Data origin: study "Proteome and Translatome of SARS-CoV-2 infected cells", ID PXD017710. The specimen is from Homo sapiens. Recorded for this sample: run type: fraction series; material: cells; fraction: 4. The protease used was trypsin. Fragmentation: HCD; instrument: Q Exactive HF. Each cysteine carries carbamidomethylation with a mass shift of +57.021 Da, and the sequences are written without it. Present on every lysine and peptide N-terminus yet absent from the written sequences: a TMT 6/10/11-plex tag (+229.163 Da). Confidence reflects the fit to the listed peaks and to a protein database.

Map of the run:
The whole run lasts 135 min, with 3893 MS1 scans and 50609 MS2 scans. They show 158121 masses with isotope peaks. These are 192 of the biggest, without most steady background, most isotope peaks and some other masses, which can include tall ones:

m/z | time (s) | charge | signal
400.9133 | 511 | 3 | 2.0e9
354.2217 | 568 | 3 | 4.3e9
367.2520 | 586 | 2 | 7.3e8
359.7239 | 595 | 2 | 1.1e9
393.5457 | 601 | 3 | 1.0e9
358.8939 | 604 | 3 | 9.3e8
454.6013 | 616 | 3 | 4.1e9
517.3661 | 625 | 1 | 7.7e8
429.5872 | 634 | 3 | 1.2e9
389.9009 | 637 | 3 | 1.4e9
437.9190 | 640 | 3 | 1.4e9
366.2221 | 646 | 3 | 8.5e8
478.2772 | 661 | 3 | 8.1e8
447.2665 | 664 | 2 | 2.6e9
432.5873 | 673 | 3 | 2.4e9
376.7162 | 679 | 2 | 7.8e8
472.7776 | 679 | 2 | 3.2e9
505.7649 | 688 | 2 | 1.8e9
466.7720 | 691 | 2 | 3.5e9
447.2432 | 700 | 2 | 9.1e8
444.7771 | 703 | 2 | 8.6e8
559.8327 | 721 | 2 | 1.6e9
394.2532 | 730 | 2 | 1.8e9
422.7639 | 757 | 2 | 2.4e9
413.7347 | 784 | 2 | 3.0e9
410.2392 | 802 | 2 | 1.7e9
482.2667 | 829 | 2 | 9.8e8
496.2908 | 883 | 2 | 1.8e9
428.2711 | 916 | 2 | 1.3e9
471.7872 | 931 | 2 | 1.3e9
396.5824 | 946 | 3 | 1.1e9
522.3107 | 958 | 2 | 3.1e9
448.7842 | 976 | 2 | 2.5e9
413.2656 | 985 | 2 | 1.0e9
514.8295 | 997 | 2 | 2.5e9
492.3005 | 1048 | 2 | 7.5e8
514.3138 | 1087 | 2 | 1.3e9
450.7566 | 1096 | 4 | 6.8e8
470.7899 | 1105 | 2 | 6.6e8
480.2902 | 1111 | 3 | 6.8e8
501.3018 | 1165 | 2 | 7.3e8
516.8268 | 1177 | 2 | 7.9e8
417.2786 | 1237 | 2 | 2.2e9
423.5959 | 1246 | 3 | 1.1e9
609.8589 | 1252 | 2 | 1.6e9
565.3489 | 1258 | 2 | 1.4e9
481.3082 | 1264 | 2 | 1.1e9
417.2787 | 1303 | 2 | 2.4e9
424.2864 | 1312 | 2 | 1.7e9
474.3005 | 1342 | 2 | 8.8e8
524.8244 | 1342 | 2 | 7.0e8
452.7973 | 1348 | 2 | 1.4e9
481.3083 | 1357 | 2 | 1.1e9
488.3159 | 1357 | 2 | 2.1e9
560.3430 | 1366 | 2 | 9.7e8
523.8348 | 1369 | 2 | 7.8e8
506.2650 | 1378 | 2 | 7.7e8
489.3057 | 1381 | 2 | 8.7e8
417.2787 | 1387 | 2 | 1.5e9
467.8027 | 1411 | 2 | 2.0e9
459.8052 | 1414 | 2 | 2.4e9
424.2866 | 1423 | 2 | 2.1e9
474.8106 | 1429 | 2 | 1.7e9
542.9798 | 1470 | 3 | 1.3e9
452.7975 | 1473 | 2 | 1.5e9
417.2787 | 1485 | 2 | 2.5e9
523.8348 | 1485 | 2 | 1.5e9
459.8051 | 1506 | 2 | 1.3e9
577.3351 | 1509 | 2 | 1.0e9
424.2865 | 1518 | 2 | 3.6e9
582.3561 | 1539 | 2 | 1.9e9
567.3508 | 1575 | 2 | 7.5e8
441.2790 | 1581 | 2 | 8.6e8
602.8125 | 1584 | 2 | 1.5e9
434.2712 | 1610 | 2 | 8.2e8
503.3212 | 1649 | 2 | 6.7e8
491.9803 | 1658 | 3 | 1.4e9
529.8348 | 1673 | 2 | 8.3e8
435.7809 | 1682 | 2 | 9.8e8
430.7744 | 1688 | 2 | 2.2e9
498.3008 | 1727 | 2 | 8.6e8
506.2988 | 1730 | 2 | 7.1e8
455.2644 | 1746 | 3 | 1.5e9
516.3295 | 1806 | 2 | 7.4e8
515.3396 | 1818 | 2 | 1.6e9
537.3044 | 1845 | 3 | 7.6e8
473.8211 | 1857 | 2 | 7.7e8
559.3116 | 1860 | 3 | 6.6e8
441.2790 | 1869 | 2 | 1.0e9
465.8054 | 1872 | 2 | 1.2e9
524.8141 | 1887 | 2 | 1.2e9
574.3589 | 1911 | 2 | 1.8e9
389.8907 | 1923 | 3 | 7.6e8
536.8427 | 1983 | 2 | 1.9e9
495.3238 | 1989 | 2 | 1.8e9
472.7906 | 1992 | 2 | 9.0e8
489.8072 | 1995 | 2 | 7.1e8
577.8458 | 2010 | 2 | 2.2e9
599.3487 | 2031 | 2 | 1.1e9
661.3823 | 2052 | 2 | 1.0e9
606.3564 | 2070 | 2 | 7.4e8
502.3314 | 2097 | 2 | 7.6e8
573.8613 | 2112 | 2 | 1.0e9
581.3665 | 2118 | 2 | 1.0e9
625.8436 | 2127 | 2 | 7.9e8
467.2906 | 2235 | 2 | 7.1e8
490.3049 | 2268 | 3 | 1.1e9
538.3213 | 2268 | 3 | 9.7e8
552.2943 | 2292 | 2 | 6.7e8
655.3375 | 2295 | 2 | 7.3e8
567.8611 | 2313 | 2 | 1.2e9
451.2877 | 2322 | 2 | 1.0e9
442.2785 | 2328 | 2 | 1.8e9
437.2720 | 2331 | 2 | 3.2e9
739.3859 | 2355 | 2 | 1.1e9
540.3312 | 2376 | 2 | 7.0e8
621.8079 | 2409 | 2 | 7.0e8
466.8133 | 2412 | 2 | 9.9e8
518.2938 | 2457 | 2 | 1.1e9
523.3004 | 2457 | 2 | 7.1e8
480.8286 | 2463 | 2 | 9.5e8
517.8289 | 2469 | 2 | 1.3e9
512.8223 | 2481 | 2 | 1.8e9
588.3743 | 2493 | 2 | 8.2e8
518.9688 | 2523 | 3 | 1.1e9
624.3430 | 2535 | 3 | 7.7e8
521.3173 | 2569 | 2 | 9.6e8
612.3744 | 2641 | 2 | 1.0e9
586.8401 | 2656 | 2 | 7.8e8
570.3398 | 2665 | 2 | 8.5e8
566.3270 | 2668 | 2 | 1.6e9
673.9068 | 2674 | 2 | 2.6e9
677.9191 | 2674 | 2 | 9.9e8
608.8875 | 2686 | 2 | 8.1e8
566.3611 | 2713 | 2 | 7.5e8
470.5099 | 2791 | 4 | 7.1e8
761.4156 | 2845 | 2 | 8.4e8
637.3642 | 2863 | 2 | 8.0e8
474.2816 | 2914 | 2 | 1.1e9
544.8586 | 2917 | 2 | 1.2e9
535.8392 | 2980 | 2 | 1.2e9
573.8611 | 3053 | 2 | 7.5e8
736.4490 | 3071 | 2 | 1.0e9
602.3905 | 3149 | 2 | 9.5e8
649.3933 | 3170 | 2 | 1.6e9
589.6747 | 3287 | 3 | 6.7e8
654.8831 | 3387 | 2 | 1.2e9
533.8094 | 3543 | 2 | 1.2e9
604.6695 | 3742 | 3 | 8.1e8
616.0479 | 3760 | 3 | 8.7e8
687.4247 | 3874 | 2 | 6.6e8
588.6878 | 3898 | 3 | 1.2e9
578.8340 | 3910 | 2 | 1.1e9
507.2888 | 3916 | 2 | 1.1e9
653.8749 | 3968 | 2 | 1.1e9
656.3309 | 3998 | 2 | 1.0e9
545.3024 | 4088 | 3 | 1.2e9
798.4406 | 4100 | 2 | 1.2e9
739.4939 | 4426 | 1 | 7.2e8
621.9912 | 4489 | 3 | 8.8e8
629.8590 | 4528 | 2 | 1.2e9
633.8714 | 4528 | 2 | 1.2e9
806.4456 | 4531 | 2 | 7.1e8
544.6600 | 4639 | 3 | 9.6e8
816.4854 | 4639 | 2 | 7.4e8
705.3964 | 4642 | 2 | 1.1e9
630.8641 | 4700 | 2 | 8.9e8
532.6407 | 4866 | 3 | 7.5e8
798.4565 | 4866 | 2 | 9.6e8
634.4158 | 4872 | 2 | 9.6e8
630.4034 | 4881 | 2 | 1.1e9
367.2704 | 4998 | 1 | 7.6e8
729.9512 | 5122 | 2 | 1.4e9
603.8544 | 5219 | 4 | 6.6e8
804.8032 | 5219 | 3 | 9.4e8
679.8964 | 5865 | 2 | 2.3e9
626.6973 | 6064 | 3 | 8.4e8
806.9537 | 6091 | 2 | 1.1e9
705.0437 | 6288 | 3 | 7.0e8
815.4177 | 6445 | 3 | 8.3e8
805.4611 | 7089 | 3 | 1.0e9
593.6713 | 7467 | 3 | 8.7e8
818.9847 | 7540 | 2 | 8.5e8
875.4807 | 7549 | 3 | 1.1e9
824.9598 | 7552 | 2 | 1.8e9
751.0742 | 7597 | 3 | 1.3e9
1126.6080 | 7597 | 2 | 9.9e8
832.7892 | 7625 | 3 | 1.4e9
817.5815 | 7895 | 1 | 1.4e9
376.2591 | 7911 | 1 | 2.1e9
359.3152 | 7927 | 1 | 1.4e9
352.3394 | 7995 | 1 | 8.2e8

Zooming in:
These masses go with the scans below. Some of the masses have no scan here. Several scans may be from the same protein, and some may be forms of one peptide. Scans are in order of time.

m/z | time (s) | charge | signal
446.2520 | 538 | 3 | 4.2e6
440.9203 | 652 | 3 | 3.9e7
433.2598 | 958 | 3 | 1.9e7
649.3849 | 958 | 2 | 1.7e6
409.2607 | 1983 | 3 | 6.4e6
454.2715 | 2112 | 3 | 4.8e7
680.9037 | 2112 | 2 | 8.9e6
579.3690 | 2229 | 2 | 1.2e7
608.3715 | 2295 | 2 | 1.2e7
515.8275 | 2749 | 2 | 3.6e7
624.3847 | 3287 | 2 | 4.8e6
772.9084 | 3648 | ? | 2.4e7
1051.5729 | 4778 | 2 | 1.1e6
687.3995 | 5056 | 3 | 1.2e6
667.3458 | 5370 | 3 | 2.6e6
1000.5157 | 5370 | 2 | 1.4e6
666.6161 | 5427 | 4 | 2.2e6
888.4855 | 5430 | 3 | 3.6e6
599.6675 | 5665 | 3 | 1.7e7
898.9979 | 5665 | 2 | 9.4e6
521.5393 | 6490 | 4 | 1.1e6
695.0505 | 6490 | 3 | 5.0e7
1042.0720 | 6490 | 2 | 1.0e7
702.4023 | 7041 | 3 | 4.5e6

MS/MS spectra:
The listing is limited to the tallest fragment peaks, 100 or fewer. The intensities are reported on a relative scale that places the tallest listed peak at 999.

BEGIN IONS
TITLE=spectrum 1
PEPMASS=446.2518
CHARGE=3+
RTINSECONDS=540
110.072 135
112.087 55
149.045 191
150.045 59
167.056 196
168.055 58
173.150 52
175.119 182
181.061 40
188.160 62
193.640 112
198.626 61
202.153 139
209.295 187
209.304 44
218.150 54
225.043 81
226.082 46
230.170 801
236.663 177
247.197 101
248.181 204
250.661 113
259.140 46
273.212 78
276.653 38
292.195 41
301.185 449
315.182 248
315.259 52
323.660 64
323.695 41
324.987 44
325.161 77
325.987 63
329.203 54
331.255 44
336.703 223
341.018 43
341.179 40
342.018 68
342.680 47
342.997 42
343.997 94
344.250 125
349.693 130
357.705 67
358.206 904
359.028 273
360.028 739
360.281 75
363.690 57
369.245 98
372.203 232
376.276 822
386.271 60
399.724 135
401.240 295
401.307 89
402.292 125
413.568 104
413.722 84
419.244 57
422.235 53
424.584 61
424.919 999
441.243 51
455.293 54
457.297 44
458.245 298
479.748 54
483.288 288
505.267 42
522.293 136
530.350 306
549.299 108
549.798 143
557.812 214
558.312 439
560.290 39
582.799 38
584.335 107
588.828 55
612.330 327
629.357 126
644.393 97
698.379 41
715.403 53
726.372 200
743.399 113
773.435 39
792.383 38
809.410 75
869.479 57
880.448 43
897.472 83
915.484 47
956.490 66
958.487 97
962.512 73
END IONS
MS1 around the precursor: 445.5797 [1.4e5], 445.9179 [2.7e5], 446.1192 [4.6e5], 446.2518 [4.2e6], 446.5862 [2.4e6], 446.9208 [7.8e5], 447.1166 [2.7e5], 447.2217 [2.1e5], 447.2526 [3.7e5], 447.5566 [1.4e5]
First choice: RNENM[+15.9949]AK
Estimated probability: 95%
Assignments: 424.919 -> precursor-64(3+), 376.276 -> y1, 230.170 -> tag ion, 612.330 -> b3-17, 530.350 -> y3-64, 483.288 -> b2-17, 315.182 -> b3(2+), 372.203 -> b4(2+), 726.372 -> b4-17, 629.357 -> b3, 743.399 -> b4, 250.661 -> b2(2+), 193.640 -> b1(2+), 644.393 -> y4-64, 897.472 -> b6-64, 386.271 -> b1, 363.690 -> b4-17(2+), 112.087 -> imm. R-17, 715.403 -> a4, 773.435 -> y5-64

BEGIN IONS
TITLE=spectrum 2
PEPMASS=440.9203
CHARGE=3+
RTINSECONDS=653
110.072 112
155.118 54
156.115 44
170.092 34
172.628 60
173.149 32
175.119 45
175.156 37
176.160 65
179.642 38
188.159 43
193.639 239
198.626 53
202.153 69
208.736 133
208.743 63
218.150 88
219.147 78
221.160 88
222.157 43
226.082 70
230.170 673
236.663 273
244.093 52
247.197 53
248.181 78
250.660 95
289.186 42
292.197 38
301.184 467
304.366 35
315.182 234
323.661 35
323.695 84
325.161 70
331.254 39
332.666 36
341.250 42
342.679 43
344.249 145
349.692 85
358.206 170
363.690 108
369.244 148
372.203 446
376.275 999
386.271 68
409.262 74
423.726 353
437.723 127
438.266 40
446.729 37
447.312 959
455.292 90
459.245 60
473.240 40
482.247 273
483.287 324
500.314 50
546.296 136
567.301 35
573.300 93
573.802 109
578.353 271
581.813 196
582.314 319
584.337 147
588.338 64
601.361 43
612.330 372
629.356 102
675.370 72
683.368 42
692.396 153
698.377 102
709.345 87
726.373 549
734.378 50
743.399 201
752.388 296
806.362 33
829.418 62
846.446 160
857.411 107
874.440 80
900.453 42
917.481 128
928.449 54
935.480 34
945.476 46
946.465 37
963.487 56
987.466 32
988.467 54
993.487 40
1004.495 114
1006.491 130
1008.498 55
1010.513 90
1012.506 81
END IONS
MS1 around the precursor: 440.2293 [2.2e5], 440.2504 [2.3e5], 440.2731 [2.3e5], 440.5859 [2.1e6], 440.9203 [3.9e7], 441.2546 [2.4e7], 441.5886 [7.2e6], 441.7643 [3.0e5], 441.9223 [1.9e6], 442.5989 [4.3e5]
Against scan 1, the neutral mass is about 15.99 Da lighter. The peaks in common include that scan's b1, b1(2+), b2(2+), b3, b3(2+), b4, b4(2+) and y1.
First choice: RNENMAK
Estimated probability: 99%
Assignments: 376.275 -> y1, 447.312 -> y2, 230.170 -> tag ion, 726.373 -> b4-17, 372.203 -> b4(2+), 612.330 -> b3-17, 483.287 -> b2-17, 578.353 -> y3, 193.639 -> b1(2+), 315.182 -> b3(2+), 743.399 -> b4, 846.446 -> a5, 692.396 -> y4, 917.481 -> a6, 437.723 -> b5(2+), 363.690 -> b4-17(2+), 857.411 -> b5-17, 629.356 -> b3, 250.660 -> b2(2+), 874.440 -> b5, 675.370 -> y4-17, 226.082 -> int(NE-18), 386.271 -> b1, 928.449 -> b6-17, 244.093 -> int(NE), 500.314 -> b2, 945.476 -> b6, 601.361 -> a3, 473.240 -> b6(2+), 935.480 -> y6

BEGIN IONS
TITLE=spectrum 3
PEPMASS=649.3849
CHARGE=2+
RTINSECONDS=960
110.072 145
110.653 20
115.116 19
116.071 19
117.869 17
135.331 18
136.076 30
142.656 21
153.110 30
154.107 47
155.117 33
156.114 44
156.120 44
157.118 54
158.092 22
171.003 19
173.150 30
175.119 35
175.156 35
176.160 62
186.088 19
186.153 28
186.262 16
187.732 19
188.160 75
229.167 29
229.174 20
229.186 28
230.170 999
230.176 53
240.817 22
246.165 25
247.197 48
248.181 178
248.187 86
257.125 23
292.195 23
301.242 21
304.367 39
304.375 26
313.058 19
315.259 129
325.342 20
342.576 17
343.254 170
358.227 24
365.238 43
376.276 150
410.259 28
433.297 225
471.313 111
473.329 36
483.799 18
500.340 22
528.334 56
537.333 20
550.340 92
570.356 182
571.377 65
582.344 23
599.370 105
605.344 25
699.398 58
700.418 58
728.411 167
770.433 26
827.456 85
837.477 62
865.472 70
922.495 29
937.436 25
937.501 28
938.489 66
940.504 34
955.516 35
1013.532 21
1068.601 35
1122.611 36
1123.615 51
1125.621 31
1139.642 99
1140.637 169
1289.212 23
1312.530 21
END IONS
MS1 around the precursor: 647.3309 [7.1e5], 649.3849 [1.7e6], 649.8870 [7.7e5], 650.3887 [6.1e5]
First choice: LQGAEHGK
Estimated probability: 99%
Assignments: 230.170 -> tag ion, 433.297 -> y2, 570.356 -> y3, 343.254 -> b1, 728.411 -> b5, 376.276 -> y1, 110.072 -> imm. H, 315.259 -> a1, 471.313 -> b2, 599.370 -> b4, 827.456 -> y6, 865.472 -> b6, 938.489 -> y7-17, 571.377 -> a4, 837.477 -> a6, 700.418 -> a5, 699.398 -> y4, 528.334 -> b3, 955.516 -> y7, 922.495 -> b7, 937.501 -> y7-18, 770.433 -> y5, 582.344 -> b4-17, 257.125 -> int(QGA), 500.340 -> a3

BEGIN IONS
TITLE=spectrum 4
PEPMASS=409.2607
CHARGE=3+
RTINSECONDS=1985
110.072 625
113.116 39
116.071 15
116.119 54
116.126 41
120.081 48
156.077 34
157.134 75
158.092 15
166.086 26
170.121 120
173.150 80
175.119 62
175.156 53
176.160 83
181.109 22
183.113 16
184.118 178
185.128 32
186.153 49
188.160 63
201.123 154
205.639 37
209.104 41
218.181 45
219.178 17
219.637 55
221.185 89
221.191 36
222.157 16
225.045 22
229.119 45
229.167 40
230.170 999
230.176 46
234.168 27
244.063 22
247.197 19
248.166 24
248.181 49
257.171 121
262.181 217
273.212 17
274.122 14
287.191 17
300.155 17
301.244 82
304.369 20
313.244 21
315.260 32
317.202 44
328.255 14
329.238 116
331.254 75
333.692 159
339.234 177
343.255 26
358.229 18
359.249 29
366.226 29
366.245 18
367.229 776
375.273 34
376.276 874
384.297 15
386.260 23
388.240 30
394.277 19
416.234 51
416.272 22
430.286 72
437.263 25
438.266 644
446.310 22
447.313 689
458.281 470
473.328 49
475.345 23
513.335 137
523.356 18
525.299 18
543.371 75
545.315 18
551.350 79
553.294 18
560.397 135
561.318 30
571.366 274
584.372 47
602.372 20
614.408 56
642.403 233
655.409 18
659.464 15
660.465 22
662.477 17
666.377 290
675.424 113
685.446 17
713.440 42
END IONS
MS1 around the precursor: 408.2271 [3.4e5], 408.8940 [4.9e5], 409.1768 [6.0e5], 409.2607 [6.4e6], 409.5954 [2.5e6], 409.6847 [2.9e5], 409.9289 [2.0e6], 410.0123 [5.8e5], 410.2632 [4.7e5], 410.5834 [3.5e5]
First choice: HAIDIAK
Estimated probability: 95%
Assignments: 230.170 -> tag ion, 376.276 -> y1, 367.229 -> b1, 447.313 -> y2, 438.266 -> b2, 110.072 -> imm. H, 666.377 -> b4, 184.118 -> b1(2+), 339.234 -> a1, 333.692 -> b4(2+), 201.123 -> int(ID-28), 560.397 -> y3, 675.424 -> y4, 551.350 -> b3, 543.371 -> y3-17, 157.134 -> int(AI-28), 430.286 -> y2-17, 219.637 -> b2(2+), 229.119 -> int(ID), 185.128 -> int(AI), 359.249 -> y1-17, 523.356 -> a3, 300.155 -> int(AID)

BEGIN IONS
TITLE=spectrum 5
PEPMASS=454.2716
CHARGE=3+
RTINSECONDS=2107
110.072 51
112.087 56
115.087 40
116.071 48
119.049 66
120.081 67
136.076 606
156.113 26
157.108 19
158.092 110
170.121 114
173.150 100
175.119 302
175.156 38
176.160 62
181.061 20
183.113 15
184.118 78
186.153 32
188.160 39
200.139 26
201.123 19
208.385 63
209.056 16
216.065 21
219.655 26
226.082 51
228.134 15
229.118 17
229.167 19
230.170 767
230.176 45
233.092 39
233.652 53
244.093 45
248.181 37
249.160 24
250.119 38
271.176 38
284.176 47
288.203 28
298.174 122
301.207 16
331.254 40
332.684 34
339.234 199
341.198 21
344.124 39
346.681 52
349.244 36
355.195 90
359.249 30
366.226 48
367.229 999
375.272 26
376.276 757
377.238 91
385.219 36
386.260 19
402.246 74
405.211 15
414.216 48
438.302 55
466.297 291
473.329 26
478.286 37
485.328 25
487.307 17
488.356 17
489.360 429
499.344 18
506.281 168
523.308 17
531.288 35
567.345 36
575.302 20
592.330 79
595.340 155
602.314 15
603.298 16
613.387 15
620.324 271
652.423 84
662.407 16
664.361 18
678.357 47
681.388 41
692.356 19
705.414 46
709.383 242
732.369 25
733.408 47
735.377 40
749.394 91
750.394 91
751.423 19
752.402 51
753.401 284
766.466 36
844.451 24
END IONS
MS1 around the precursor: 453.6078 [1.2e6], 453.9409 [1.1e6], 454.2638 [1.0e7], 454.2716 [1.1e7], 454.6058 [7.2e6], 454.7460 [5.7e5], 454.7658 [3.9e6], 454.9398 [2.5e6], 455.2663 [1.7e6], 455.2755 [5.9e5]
First choice: HVENYLK
Estimated probability: 99%
Assignments: 367.229 -> b1, 230.170 -> tag ion, 376.276 -> y1, 136.076 -> imm. Y, 489.360 -> y2, 466.297 -> b2, 709.383 -> b4, 339.234 -> a1, 595.340 -> b3, 298.174 -> b3(2+), 355.195 -> b4(2+), 652.423 -> y3, 184.118 -> b1(2+), 438.302 -> a2, 233.652 -> b2(2+), 346.681 -> b4-17(2+), 110.072 -> imm. H, 226.082 -> int(EN-18), 244.093 -> int(EN), 681.388 -> a4, 567.345 -> a3, 766.466 -> y4, 359.249 -> y1-17, 692.356 -> b4-17, 201.123 -> int(VE-28), 229.118 -> int(VE)

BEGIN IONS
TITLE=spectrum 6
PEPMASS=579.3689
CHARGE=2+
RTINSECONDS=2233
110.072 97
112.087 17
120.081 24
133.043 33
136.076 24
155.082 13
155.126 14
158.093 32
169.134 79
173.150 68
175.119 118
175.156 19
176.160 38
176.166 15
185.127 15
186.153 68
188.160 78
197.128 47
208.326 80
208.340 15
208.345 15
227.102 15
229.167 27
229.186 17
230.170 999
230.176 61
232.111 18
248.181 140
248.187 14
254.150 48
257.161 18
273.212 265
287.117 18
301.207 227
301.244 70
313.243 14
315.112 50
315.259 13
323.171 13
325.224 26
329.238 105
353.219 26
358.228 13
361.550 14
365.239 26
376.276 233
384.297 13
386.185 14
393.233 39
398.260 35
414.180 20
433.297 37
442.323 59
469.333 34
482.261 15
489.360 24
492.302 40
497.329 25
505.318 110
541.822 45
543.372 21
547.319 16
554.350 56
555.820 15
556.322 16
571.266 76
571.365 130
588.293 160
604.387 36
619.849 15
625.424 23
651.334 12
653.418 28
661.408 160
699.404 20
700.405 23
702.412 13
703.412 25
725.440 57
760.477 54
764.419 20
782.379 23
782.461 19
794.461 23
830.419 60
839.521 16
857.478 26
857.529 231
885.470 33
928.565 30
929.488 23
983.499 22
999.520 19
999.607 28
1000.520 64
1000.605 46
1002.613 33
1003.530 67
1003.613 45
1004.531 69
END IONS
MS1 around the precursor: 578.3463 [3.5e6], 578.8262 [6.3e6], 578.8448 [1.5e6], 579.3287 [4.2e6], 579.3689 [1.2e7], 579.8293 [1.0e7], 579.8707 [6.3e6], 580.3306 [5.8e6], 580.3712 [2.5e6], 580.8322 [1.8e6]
First choice: APVGVEK
Estimated probability: 99%
Assignments: 230.170 -> tag ion, 273.212 -> a1, 376.276 -> y1, 857.529 -> y6, 301.207 -> b1, 661.408 -> y4, 505.318 -> y2, 554.350 -> b4, 760.477 -> y5, 254.150 -> int(PVG), 604.387 -> y3, 398.260 -> b2, 469.333 -> a3, 653.418 -> b5, 353.219 -> int(PVGV), 497.329 -> b3, 625.424 -> a5, 782.461 -> b6, 839.521 -> y6-18, 482.261 -> int(PVGVE)

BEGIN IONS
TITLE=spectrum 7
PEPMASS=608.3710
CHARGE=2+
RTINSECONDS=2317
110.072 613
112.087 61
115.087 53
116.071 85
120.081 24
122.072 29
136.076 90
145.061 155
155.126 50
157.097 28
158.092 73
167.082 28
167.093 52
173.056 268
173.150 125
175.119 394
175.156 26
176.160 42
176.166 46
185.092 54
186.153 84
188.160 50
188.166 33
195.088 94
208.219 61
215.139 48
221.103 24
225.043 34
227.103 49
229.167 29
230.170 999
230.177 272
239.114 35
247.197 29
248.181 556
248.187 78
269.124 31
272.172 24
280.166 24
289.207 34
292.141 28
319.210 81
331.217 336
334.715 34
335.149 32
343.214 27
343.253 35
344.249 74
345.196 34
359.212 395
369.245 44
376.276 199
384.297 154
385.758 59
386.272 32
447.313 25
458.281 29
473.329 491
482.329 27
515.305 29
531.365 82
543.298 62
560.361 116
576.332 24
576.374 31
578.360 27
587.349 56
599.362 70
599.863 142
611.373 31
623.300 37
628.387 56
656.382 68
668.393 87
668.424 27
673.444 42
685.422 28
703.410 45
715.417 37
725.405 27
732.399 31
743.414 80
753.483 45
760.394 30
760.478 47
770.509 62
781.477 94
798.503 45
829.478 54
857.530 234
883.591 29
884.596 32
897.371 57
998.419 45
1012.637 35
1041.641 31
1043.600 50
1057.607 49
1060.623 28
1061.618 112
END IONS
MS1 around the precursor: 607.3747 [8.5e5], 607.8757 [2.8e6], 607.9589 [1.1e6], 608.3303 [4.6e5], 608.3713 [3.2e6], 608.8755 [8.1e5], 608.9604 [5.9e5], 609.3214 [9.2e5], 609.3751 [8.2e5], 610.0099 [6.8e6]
First choice: EPSLSPK
Estimated probability: 99%
Assignments: 230.170 -> tag ion, 473.329 -> y2, 359.212 -> b1, 331.217 -> a1, 857.530 -> y6, 376.276 -> y1, 599.863 -> precursor-17(2+), 560.361 -> y3, 743.414 -> b5, 599.362 -> precursor-18(2+), 656.382 -> b4, 543.298 -> b3, 628.387 -> a4, 760.478 -> y5, 673.444 -> y4, 715.417 -> a5, 515.305 -> a3, 725.405 -> b5-18

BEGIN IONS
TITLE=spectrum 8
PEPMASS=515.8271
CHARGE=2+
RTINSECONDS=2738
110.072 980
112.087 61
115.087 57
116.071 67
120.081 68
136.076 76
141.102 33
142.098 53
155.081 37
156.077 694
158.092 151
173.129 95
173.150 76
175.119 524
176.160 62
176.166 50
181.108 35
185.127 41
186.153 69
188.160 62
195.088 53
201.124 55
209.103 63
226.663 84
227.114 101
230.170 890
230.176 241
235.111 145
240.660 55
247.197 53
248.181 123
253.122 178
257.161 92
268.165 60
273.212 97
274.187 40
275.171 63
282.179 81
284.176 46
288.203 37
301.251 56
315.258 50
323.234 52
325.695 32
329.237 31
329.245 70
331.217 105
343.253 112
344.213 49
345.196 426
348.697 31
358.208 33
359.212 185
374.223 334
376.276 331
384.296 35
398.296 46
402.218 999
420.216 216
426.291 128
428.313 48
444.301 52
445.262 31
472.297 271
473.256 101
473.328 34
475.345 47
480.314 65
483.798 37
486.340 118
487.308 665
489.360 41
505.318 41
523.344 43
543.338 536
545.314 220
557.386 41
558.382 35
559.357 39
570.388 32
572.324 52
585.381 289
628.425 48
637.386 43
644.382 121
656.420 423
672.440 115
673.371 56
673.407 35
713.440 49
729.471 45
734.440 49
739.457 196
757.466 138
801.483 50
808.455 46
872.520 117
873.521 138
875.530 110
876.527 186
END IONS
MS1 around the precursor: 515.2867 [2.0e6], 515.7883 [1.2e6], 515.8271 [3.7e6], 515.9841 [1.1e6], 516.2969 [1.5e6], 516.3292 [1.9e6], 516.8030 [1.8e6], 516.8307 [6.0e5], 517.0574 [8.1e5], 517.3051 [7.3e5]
First choice: ELIATVR
Estimated probability: 95%
Assignments: 230.170 -> tag ion, 175.119 -> y1, 656.420 -> b4, 585.381 -> b3, 472.297 -> b2, 739.457 -> b5-18, 359.212 -> b1, 158.092 -> y1-17, 757.466 -> b5, 672.440 -> y6, 331.217 -> a1, 257.161 -> y2-17, 112.087 -> imm. R-17, 444.301 -> a2, 628.425 -> a4, 729.471 -> a5, 557.386 -> a3, 274.187 -> y2, 559.357 -> y5, 358.208 -> y3-17

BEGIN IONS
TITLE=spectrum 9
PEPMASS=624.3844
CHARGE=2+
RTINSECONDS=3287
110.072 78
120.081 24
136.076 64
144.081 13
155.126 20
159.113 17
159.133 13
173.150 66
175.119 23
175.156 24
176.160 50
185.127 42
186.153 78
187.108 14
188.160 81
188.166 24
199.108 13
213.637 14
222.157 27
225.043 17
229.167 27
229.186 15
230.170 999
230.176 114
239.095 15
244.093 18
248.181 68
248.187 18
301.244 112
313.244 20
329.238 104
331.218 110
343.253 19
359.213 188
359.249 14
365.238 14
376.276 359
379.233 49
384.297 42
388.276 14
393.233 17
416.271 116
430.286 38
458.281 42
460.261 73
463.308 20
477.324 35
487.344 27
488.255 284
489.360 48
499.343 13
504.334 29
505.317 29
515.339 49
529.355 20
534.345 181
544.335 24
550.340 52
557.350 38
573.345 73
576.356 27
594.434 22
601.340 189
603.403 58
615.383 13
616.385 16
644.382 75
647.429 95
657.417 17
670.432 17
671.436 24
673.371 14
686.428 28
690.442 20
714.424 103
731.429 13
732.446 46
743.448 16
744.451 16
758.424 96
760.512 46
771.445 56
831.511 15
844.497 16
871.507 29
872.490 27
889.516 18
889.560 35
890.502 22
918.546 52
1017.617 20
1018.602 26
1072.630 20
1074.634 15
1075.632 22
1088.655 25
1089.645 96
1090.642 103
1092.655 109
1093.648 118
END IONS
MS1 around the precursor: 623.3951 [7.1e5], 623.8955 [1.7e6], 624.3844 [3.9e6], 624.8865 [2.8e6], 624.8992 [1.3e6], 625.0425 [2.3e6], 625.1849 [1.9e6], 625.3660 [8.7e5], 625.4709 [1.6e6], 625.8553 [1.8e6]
First choice: EELLGTK
Estimated probability: 99%
Assignments: 230.170 -> tag ion, 376.276 -> y1, 488.255 -> b2, 601.340 -> b3, 359.213 -> b1, 534.345 -> y3, 331.218 -> a1, 714.424 -> b4, 647.429 -> y4, 460.261 -> a2, 573.345 -> a3, 771.445 -> b5, 760.512 -> y5, 889.560 -> y6, 477.324 -> y2, 686.428 -> a4, 872.490 -> b6, 844.497 -> a6, 743.448 -> a5, 359.249 -> y1-17, 615.383 -> precursor-18(2+)

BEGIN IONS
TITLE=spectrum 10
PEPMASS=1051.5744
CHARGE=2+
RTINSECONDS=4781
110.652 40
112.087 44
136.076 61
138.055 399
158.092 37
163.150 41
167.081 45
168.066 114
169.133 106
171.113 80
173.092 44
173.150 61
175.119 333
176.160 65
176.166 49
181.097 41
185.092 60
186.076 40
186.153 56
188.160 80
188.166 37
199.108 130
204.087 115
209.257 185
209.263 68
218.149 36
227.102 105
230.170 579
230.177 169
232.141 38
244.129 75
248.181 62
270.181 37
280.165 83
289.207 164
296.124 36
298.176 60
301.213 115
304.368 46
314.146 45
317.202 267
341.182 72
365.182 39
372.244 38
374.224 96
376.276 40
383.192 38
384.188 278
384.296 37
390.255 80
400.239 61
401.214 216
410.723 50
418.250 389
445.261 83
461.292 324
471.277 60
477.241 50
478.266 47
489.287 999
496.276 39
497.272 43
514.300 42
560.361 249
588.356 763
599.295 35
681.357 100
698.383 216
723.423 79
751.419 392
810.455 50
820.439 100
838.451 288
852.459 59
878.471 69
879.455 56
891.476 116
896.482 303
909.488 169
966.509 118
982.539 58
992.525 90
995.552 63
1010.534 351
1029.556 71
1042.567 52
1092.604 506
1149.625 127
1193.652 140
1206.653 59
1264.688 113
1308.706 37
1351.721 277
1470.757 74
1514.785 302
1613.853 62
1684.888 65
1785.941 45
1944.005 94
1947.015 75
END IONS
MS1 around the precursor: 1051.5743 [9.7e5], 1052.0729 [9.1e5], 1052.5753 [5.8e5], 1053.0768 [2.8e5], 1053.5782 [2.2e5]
First choice: STAVYSATPVPTPSLPER
Estimated probability: 99%
Assignments: 489.287 -> b3, 588.356 -> b4, 230.170 -> tag ion, 1092.604 -> y10, 751.419 -> b5, 418.250 -> b2, 1010.534 -> b8, 175.119 -> y1, 461.292 -> a3, 896.482 -> y8, 1514.785 -> y14, 838.451 -> b6, 384.188 -> y3-17, 1351.721 -> y13, 317.202 -> b1, 560.361 -> a4, 698.383 -> y6, 401.214 -> y3, 909.488 -> b7, 289.207 -> a1, 1193.652 -> y11, 199.108 -> int(TP), 891.476 -> b7-18, 1264.688 -> y12, 227.102 -> int(PE), 681.357 -> y6-17, 820.439 -> b6-18, 992.525 -> b8-18, 280.165 -> int(TPV-18), 171.113 -> int(AV), 390.255 -> a2, 723.423 -> a5, 878.471 -> y8-18, 1684.888 -> y16, 995.552 -> y9, 1613.853 -> y15, 136.076 -> imm. Y, 400.239 -> b2-18, 298.176 -> int(TPV), 471.277 -> b3-18, 185.092 -> int(PS), 1206.653 -> b10, 982.539 -> a8, 879.455 -> y8-17, 1042.567 -> precursor-18(2+), 810.455 -> a6, 1785.941 -> y17, 167.081 -> int(PS-18), 112.087 -> imm. R-17, 173.092 -> int(TA), 497.272 -> y4-17, 514.300 -> y4, 181.097 -> int(TP-18), 496.276 -> int(PTPSL), 383.192 -> int(PTPS), 158.092 -> y1-17

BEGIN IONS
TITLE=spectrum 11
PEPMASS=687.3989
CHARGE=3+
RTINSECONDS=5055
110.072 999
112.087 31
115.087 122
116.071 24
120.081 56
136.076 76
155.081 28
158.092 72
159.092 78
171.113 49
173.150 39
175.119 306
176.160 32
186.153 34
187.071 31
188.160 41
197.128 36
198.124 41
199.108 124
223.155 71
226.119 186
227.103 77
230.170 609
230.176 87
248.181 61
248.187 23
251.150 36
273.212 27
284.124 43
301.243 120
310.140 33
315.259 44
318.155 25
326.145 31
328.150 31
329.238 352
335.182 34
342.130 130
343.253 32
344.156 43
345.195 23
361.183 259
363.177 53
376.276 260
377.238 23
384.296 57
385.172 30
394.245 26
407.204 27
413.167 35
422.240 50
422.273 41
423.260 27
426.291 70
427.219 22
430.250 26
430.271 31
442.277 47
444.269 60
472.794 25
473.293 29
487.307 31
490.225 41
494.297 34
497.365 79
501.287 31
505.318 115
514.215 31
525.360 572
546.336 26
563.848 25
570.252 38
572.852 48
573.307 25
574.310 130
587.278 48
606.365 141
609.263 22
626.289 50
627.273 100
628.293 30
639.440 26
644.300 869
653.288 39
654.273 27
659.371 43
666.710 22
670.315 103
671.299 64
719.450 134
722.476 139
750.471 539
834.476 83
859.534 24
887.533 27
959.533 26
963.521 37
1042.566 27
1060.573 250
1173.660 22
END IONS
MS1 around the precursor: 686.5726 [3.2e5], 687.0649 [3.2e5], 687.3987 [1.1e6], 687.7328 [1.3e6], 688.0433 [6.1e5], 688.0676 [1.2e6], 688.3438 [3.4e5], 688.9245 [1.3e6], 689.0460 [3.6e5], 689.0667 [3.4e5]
First choice: VPVPQHLPEDLTEK
Estimated probability: 99%
Assignments: 110.072 -> imm. H, 230.170 -> tag ion, 525.360 -> b3, 750.471 -> b5, 329.238 -> b1, 376.276 -> y1, 1060.573 -> y7, 226.119 -> int(PQ), 606.365 -> y3, 722.476 -> a5, 719.450 -> y4, 342.130 -> int(PED), 199.108 -> int(PE-28), 301.243 -> a1, 505.318 -> y2, 834.476 -> y5, 497.365 -> a3, 227.103 -> int(PE), 223.155 -> int(HL-28), 426.291 -> b2, 444.269 -> b6(2+), 363.177 -> int(PQH), 422.240 -> int(PVPQ), 198.124 -> int(PQ-28), 963.521 -> y6, 197.128 -> int(PV), 251.150 -> int(HL), 487.307 -> y2-18, 887.533 -> b6, 1042.566 -> y7-18, 859.534 -> a6, 1173.660 -> y8

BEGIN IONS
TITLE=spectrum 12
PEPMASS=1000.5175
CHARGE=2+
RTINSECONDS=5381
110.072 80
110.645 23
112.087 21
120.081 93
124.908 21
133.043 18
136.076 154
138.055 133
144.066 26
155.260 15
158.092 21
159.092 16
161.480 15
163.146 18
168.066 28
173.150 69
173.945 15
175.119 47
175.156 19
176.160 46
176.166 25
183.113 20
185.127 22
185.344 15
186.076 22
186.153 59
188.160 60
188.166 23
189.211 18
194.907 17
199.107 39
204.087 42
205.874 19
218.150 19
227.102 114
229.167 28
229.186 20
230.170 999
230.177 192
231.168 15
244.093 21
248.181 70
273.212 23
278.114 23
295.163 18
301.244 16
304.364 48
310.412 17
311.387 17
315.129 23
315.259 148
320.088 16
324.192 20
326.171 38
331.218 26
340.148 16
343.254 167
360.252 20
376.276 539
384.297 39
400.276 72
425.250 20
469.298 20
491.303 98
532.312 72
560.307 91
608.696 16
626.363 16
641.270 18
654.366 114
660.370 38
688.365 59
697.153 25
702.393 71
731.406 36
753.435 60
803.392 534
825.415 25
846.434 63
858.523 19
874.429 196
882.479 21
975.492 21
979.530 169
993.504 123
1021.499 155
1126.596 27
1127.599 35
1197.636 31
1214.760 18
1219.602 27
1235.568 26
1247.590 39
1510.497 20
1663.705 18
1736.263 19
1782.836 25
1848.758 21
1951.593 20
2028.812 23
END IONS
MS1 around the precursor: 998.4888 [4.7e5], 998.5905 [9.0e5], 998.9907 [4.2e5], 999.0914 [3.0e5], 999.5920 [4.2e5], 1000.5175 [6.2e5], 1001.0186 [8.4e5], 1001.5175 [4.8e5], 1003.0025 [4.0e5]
First choice: LGCQDAFPEVYDK
Estimated probability: 99%
Assignments: 230.170 -> tag ion, 376.276 -> y1, 803.392 -> b5, 874.429 -> b6, 979.530 -> y6, 343.254 -> b1, 1021.499 -> b7, 136.076 -> imm. Y, 315.259 -> a1, 993.504 -> a7, 227.102 -> int(PE), 654.366 -> y3, 491.303 -> y2, 120.081 -> imm. F, 560.307 -> b3, 400.276 -> b2, 532.312 -> a3, 846.434 -> a6, 753.435 -> y4, 688.365 -> b4, 1247.590 -> b9, 199.107 -> int(PE-28), 326.171 -> int(PEV), 660.370 -> a4, 1127.599 -> y7+i, 1197.636 -> y8, 1219.602 -> a9, 1126.596 -> y7, 315.129 -> int(QDA), 244.093 -> int(QD), 882.479 -> y5, 133.043 -> imm. C(cam)

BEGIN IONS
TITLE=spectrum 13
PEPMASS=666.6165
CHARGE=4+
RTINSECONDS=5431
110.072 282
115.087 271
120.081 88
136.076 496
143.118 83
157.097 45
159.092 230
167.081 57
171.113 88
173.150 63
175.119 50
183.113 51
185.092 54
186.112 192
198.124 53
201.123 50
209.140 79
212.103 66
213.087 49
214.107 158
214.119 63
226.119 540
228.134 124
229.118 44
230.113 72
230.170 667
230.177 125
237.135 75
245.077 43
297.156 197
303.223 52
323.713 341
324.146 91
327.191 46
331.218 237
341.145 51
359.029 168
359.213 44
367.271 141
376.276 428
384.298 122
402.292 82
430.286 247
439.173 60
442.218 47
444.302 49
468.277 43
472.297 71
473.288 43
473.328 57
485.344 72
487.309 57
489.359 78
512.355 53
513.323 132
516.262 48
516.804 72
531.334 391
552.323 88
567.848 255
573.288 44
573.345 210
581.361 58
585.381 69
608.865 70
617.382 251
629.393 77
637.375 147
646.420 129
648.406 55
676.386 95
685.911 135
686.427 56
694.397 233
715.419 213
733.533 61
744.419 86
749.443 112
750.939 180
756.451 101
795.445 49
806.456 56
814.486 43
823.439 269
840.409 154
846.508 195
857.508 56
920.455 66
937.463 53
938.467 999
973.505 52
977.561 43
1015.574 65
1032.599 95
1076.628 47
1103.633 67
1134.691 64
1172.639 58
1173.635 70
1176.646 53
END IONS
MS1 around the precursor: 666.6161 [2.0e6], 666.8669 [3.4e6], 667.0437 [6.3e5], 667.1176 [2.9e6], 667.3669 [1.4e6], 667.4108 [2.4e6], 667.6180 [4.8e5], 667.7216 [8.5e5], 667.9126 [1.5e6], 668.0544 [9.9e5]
First choice: TVTYEDPQAVGGLASALDNRK
Estimated probability: 99%
Assignments: 938.467 -> b6, 230.170 -> tag ion, 226.119 -> int(PQ), 136.076 -> imm. Y, 376.276 -> y1, 531.334 -> b3, 323.713 -> y3(2+), 823.439 -> b5, 430.286 -> b2, 331.218 -> b1, 694.397 -> b4, 715.419 -> y12(2+), 297.156 -> int(PQA), 750.939 -> y13(2+), 637.375 -> y10(2+), 513.323 -> b3-18, 646.420 -> y3, 228.134 -> int(AVG), 1032.599 -> y7, 676.386 -> b4-18, 552.323 -> y8(2+), 171.113 -> int(AV), 744.419 -> y4-17, 143.118 -> int(AV-28), 402.292 -> a2, 629.393 -> y3-17, 516.804 -> y7(2+), 230.113 -> int(ASA), 608.865 -> y9(2+), 1103.633 -> y8, 212.103 -> int(ASA-18), 920.455 -> b6-18, 1015.574 -> y7-17, 214.119 -> int(VGG), 857.508 -> y5-17, 806.456 -> y14-17(2+), 185.092 -> int(DP-28), 198.124 -> int(PQ-28), 303.223 -> a1, 341.145 -> int(DPQ), 183.113 -> int(VT-18), 201.123 -> int(VT), 795.445 -> a5, 213.087 -> int(DP), 157.097 -> int(VG), 229.118 -> int(LD), 473.288 -> y6(2+), 245.077 -> int(ED)

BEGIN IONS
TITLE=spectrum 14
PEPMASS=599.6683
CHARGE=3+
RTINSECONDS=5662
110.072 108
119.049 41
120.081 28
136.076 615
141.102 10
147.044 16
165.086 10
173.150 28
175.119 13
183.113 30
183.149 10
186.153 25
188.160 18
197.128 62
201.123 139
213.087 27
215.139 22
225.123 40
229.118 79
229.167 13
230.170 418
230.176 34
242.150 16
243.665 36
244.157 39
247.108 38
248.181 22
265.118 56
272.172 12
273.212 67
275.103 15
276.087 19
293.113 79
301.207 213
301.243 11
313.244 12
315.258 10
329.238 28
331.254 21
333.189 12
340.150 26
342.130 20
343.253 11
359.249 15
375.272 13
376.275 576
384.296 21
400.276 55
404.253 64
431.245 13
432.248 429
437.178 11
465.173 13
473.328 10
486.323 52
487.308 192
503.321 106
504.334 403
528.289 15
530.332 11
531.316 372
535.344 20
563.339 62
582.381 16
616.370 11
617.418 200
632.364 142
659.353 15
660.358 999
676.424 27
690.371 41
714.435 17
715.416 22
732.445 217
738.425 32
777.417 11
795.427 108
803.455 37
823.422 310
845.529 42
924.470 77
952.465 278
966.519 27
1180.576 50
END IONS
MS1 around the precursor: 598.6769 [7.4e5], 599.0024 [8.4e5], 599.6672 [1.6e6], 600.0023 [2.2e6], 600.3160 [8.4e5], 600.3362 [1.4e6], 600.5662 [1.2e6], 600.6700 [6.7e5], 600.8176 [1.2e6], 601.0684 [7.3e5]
First choice: AMVEYEIDLQK
Estimated probability: 99%
Assignments: 660.358 -> b4, 136.076 -> imm. Y, 376.275 -> y1, 432.248 -> b2, 230.170 -> tag ion, 504.334 -> y2, 531.316 -> b3, 823.422 -> b5, 952.465 -> b6, 732.445 -> y4, 301.207 -> b1, 617.418 -> y3, 487.308 -> y2-17, 632.364 -> a4, 201.123 -> int(VE-28), 795.427 -> a5, 503.321 -> a3, 293.113 -> int(EY), 229.118 -> int(VE), 924.470 -> a6, 273.212 -> a1, 404.253 -> a2, 265.118 -> int(EY-28), 486.323 -> y2-18, 1180.576 -> b8, 845.529 -> y5, 244.157 -> y2-17(2+), 715.416 -> y4-17, 714.435 -> y4-18, 242.150 -> int(LQ), 275.103 -> int(EY-18), 359.249 -> y1-17

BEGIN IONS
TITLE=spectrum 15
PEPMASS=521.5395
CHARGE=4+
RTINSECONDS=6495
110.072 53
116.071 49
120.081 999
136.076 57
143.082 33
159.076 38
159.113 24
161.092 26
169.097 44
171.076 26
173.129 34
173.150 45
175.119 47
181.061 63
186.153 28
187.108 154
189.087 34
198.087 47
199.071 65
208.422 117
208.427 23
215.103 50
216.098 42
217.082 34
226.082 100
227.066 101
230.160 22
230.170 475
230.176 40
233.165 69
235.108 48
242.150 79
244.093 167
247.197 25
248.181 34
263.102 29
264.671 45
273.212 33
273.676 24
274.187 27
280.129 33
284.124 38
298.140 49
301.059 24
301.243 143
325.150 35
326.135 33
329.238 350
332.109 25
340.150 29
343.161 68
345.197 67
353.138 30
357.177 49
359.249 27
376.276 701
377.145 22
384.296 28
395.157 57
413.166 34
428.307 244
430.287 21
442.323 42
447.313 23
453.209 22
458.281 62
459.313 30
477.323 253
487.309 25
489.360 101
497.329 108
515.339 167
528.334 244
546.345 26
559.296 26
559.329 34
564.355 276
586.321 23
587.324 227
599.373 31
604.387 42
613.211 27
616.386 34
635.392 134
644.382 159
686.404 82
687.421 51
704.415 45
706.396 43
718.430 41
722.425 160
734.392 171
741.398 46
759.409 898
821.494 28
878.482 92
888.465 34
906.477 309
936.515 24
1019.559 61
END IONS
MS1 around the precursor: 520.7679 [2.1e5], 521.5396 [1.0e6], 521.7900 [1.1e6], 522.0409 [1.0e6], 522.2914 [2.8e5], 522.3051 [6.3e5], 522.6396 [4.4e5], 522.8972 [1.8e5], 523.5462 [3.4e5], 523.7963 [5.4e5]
First choice: VVSEDFLQDVSASTK
Estimated probability: 99%
Assignments: 120.081 -> imm. F, 759.409 -> b5, 376.276 -> y1, 230.170 -> tag ion, 329.238 -> b1, 906.477 -> b6, 564.355 -> y3, 477.323 -> y2, 428.307 -> b2, 244.093 -> int(QD), 515.339 -> b3, 722.425 -> y5, 644.382 -> b4, 187.108 -> int(VS), 301.243 -> a1, 635.392 -> y4, 497.329 -> b3-18, 878.482 -> a6, 242.150 -> int(LQ), 343.161 -> int(QDV), 199.071 -> int(SE-18), 1019.559 -> b7, 215.103 -> int(DV), 357.177 -> int(LQD), 235.108 -> int(DF-28), 741.398 -> b5-18, 704.415 -> y5-18, 169.097 -> int(VS-18), 216.098 -> int(QD-28), 159.076 -> int(SA), 616.386 -> a4, 888.465 -> b6-18, 217.082 -> int(SE), 189.087 -> int(ST), 459.313 -> y2-18, 263.102 -> int(DF), 821.494 -> y6, 359.249 -> y1-17, 161.092 -> int(ST-28), 546.345 -> y3-18, 171.076 -> int(ST-18), 332.109 -> int(SED), 936.515 -> y7, 273.676 -> y3-18(2+), 159.113 -> int(VS-28), 230.160 -> y2-18(2+)
Another precursor seems to contribute: DIEFLNDIK (3+, m/z 522.31): 458.281 -> b2, 489.360 -> y2, 587.324 -> b3, 604.387 -> y3, 718.430 -> y4, 734.392 -> b4

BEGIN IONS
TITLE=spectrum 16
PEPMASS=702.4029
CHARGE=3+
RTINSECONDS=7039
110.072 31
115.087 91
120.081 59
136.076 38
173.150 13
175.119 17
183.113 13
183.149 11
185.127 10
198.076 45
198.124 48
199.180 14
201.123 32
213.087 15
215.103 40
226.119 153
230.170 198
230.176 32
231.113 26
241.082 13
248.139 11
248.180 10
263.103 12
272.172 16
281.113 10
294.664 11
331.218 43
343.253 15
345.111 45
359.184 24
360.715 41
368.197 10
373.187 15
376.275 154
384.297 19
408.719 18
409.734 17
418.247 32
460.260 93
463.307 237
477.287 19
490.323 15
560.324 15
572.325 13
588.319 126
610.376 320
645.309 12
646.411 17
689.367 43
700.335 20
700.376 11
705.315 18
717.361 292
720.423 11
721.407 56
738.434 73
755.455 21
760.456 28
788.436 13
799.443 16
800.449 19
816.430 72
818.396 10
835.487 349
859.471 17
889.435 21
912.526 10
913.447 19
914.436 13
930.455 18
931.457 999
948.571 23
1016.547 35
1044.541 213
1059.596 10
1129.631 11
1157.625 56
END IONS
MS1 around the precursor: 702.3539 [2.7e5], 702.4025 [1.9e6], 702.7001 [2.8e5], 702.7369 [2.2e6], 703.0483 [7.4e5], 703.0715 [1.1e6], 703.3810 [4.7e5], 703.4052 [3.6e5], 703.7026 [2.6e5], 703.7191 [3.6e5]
First choice: TEQEVDIILPQFSK
Estimated probability: 99%
Assignments: 931.457 -> b6, 835.487 -> y5, 610.376 -> y3, 717.361 -> b4, 463.307 -> y2, 1044.541 -> b7, 230.170 -> tag ion, 376.275 -> y1, 226.119 -> int(PQ), 588.319 -> b3, 460.260 -> b2, 738.434 -> y4, 816.430 -> b5, 120.081 -> imm. F, 721.407 -> y4-17, 1157.625 -> b8, 198.124 -> int(PQ-28), 689.367 -> a4, 331.218 -> b1, 360.715 -> y4-18(2+), 215.103 -> int(VD), 1016.547 -> a7, 418.247 -> y5(2+), 948.571 -> y6, 700.335 -> b4-17, 913.447 -> b6-18, 409.734 -> y5-17(2+), 373.187 -> int(PQF), 560.324 -> a3, 914.436 -> b6-17, 788.436 -> a5, 720.423 -> y4-18, 1129.631 -> a8

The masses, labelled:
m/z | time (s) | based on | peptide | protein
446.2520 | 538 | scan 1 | RNENM[+15.9949]AK | SRP68
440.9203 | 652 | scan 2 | RNENMAK | SRP68
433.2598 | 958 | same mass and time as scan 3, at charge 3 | LQGAEHGK | DYNC1LI2
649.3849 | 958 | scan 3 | LQGAEHGK | DYNC1LI2
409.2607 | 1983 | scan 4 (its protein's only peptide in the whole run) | HAIDIAK | GUCY2C (rests on one peptide)
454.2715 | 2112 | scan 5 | HVENYLK | DHCR24
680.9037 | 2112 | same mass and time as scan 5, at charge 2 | HVENYLK | DHCR24
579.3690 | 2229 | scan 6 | APVGVEK | DYNC1LI2
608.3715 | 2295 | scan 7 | EPSLSPK | CD55
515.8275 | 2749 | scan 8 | ELIATVR | FLOT2
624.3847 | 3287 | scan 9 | EELLGTK | MRPS35
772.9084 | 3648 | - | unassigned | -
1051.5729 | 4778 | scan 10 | STAVYSATPVPTPSLPER | MRPS35
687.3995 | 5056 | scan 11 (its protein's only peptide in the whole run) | VPVPQHLPEDLTEK | POGK (rests on one peptide)
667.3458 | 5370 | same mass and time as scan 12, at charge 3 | LGCQDAFPEVYDK | DHCR24
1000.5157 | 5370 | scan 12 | LGCQDAFPEVYDK | DHCR24
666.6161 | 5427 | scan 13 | TVTYEDPQAVGGLASALDNRK | TOM1L2
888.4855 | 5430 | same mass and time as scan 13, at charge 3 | TVTYEDPQAVGGLASALDNRK | TOM1L2
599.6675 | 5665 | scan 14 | AMVEYEIDLQK | PARP1
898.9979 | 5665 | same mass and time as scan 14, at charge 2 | AMVEYEIDLQK | PARP1
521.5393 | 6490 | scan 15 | VVSEDFLQDVSASTK | PARP1
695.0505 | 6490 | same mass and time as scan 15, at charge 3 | VVSEDFLQDVSASTK | PARP1
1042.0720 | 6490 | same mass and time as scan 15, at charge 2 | VVSEDFLQDVSASTK | PARP1
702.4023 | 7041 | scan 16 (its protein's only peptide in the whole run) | TEQEVDIILPQFSK | RHPN2 (rests on one peptide)

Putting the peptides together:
- Scans 3 and 6: 2 peptides of Cytoplasmic dynein 1 light intermediate chain 2 (DYNC1LI2, O43237). These scans cover residues 2-8 and 74-81 of its 492 residues.
- Scans 5 and 12: 2 peptides of Delta(24)-sterol reductase (DHCR24, Q15392). These scans cover residues 307-313 and 497-509 of its 516 residues.
- Scans 9 and 10: 2 peptides of Small ribosomal subunit protein mS35 (MRPS35, P82673). These scans cover residues 23-40 and 281-287 of its 323 residues.
- Scans 14 and 15: 2 peptides of Poly [ADP-ribose] polymerase 1 (PARP1, P09874). These scans cover residues 453-467 and 685-695 of its 1014 residues.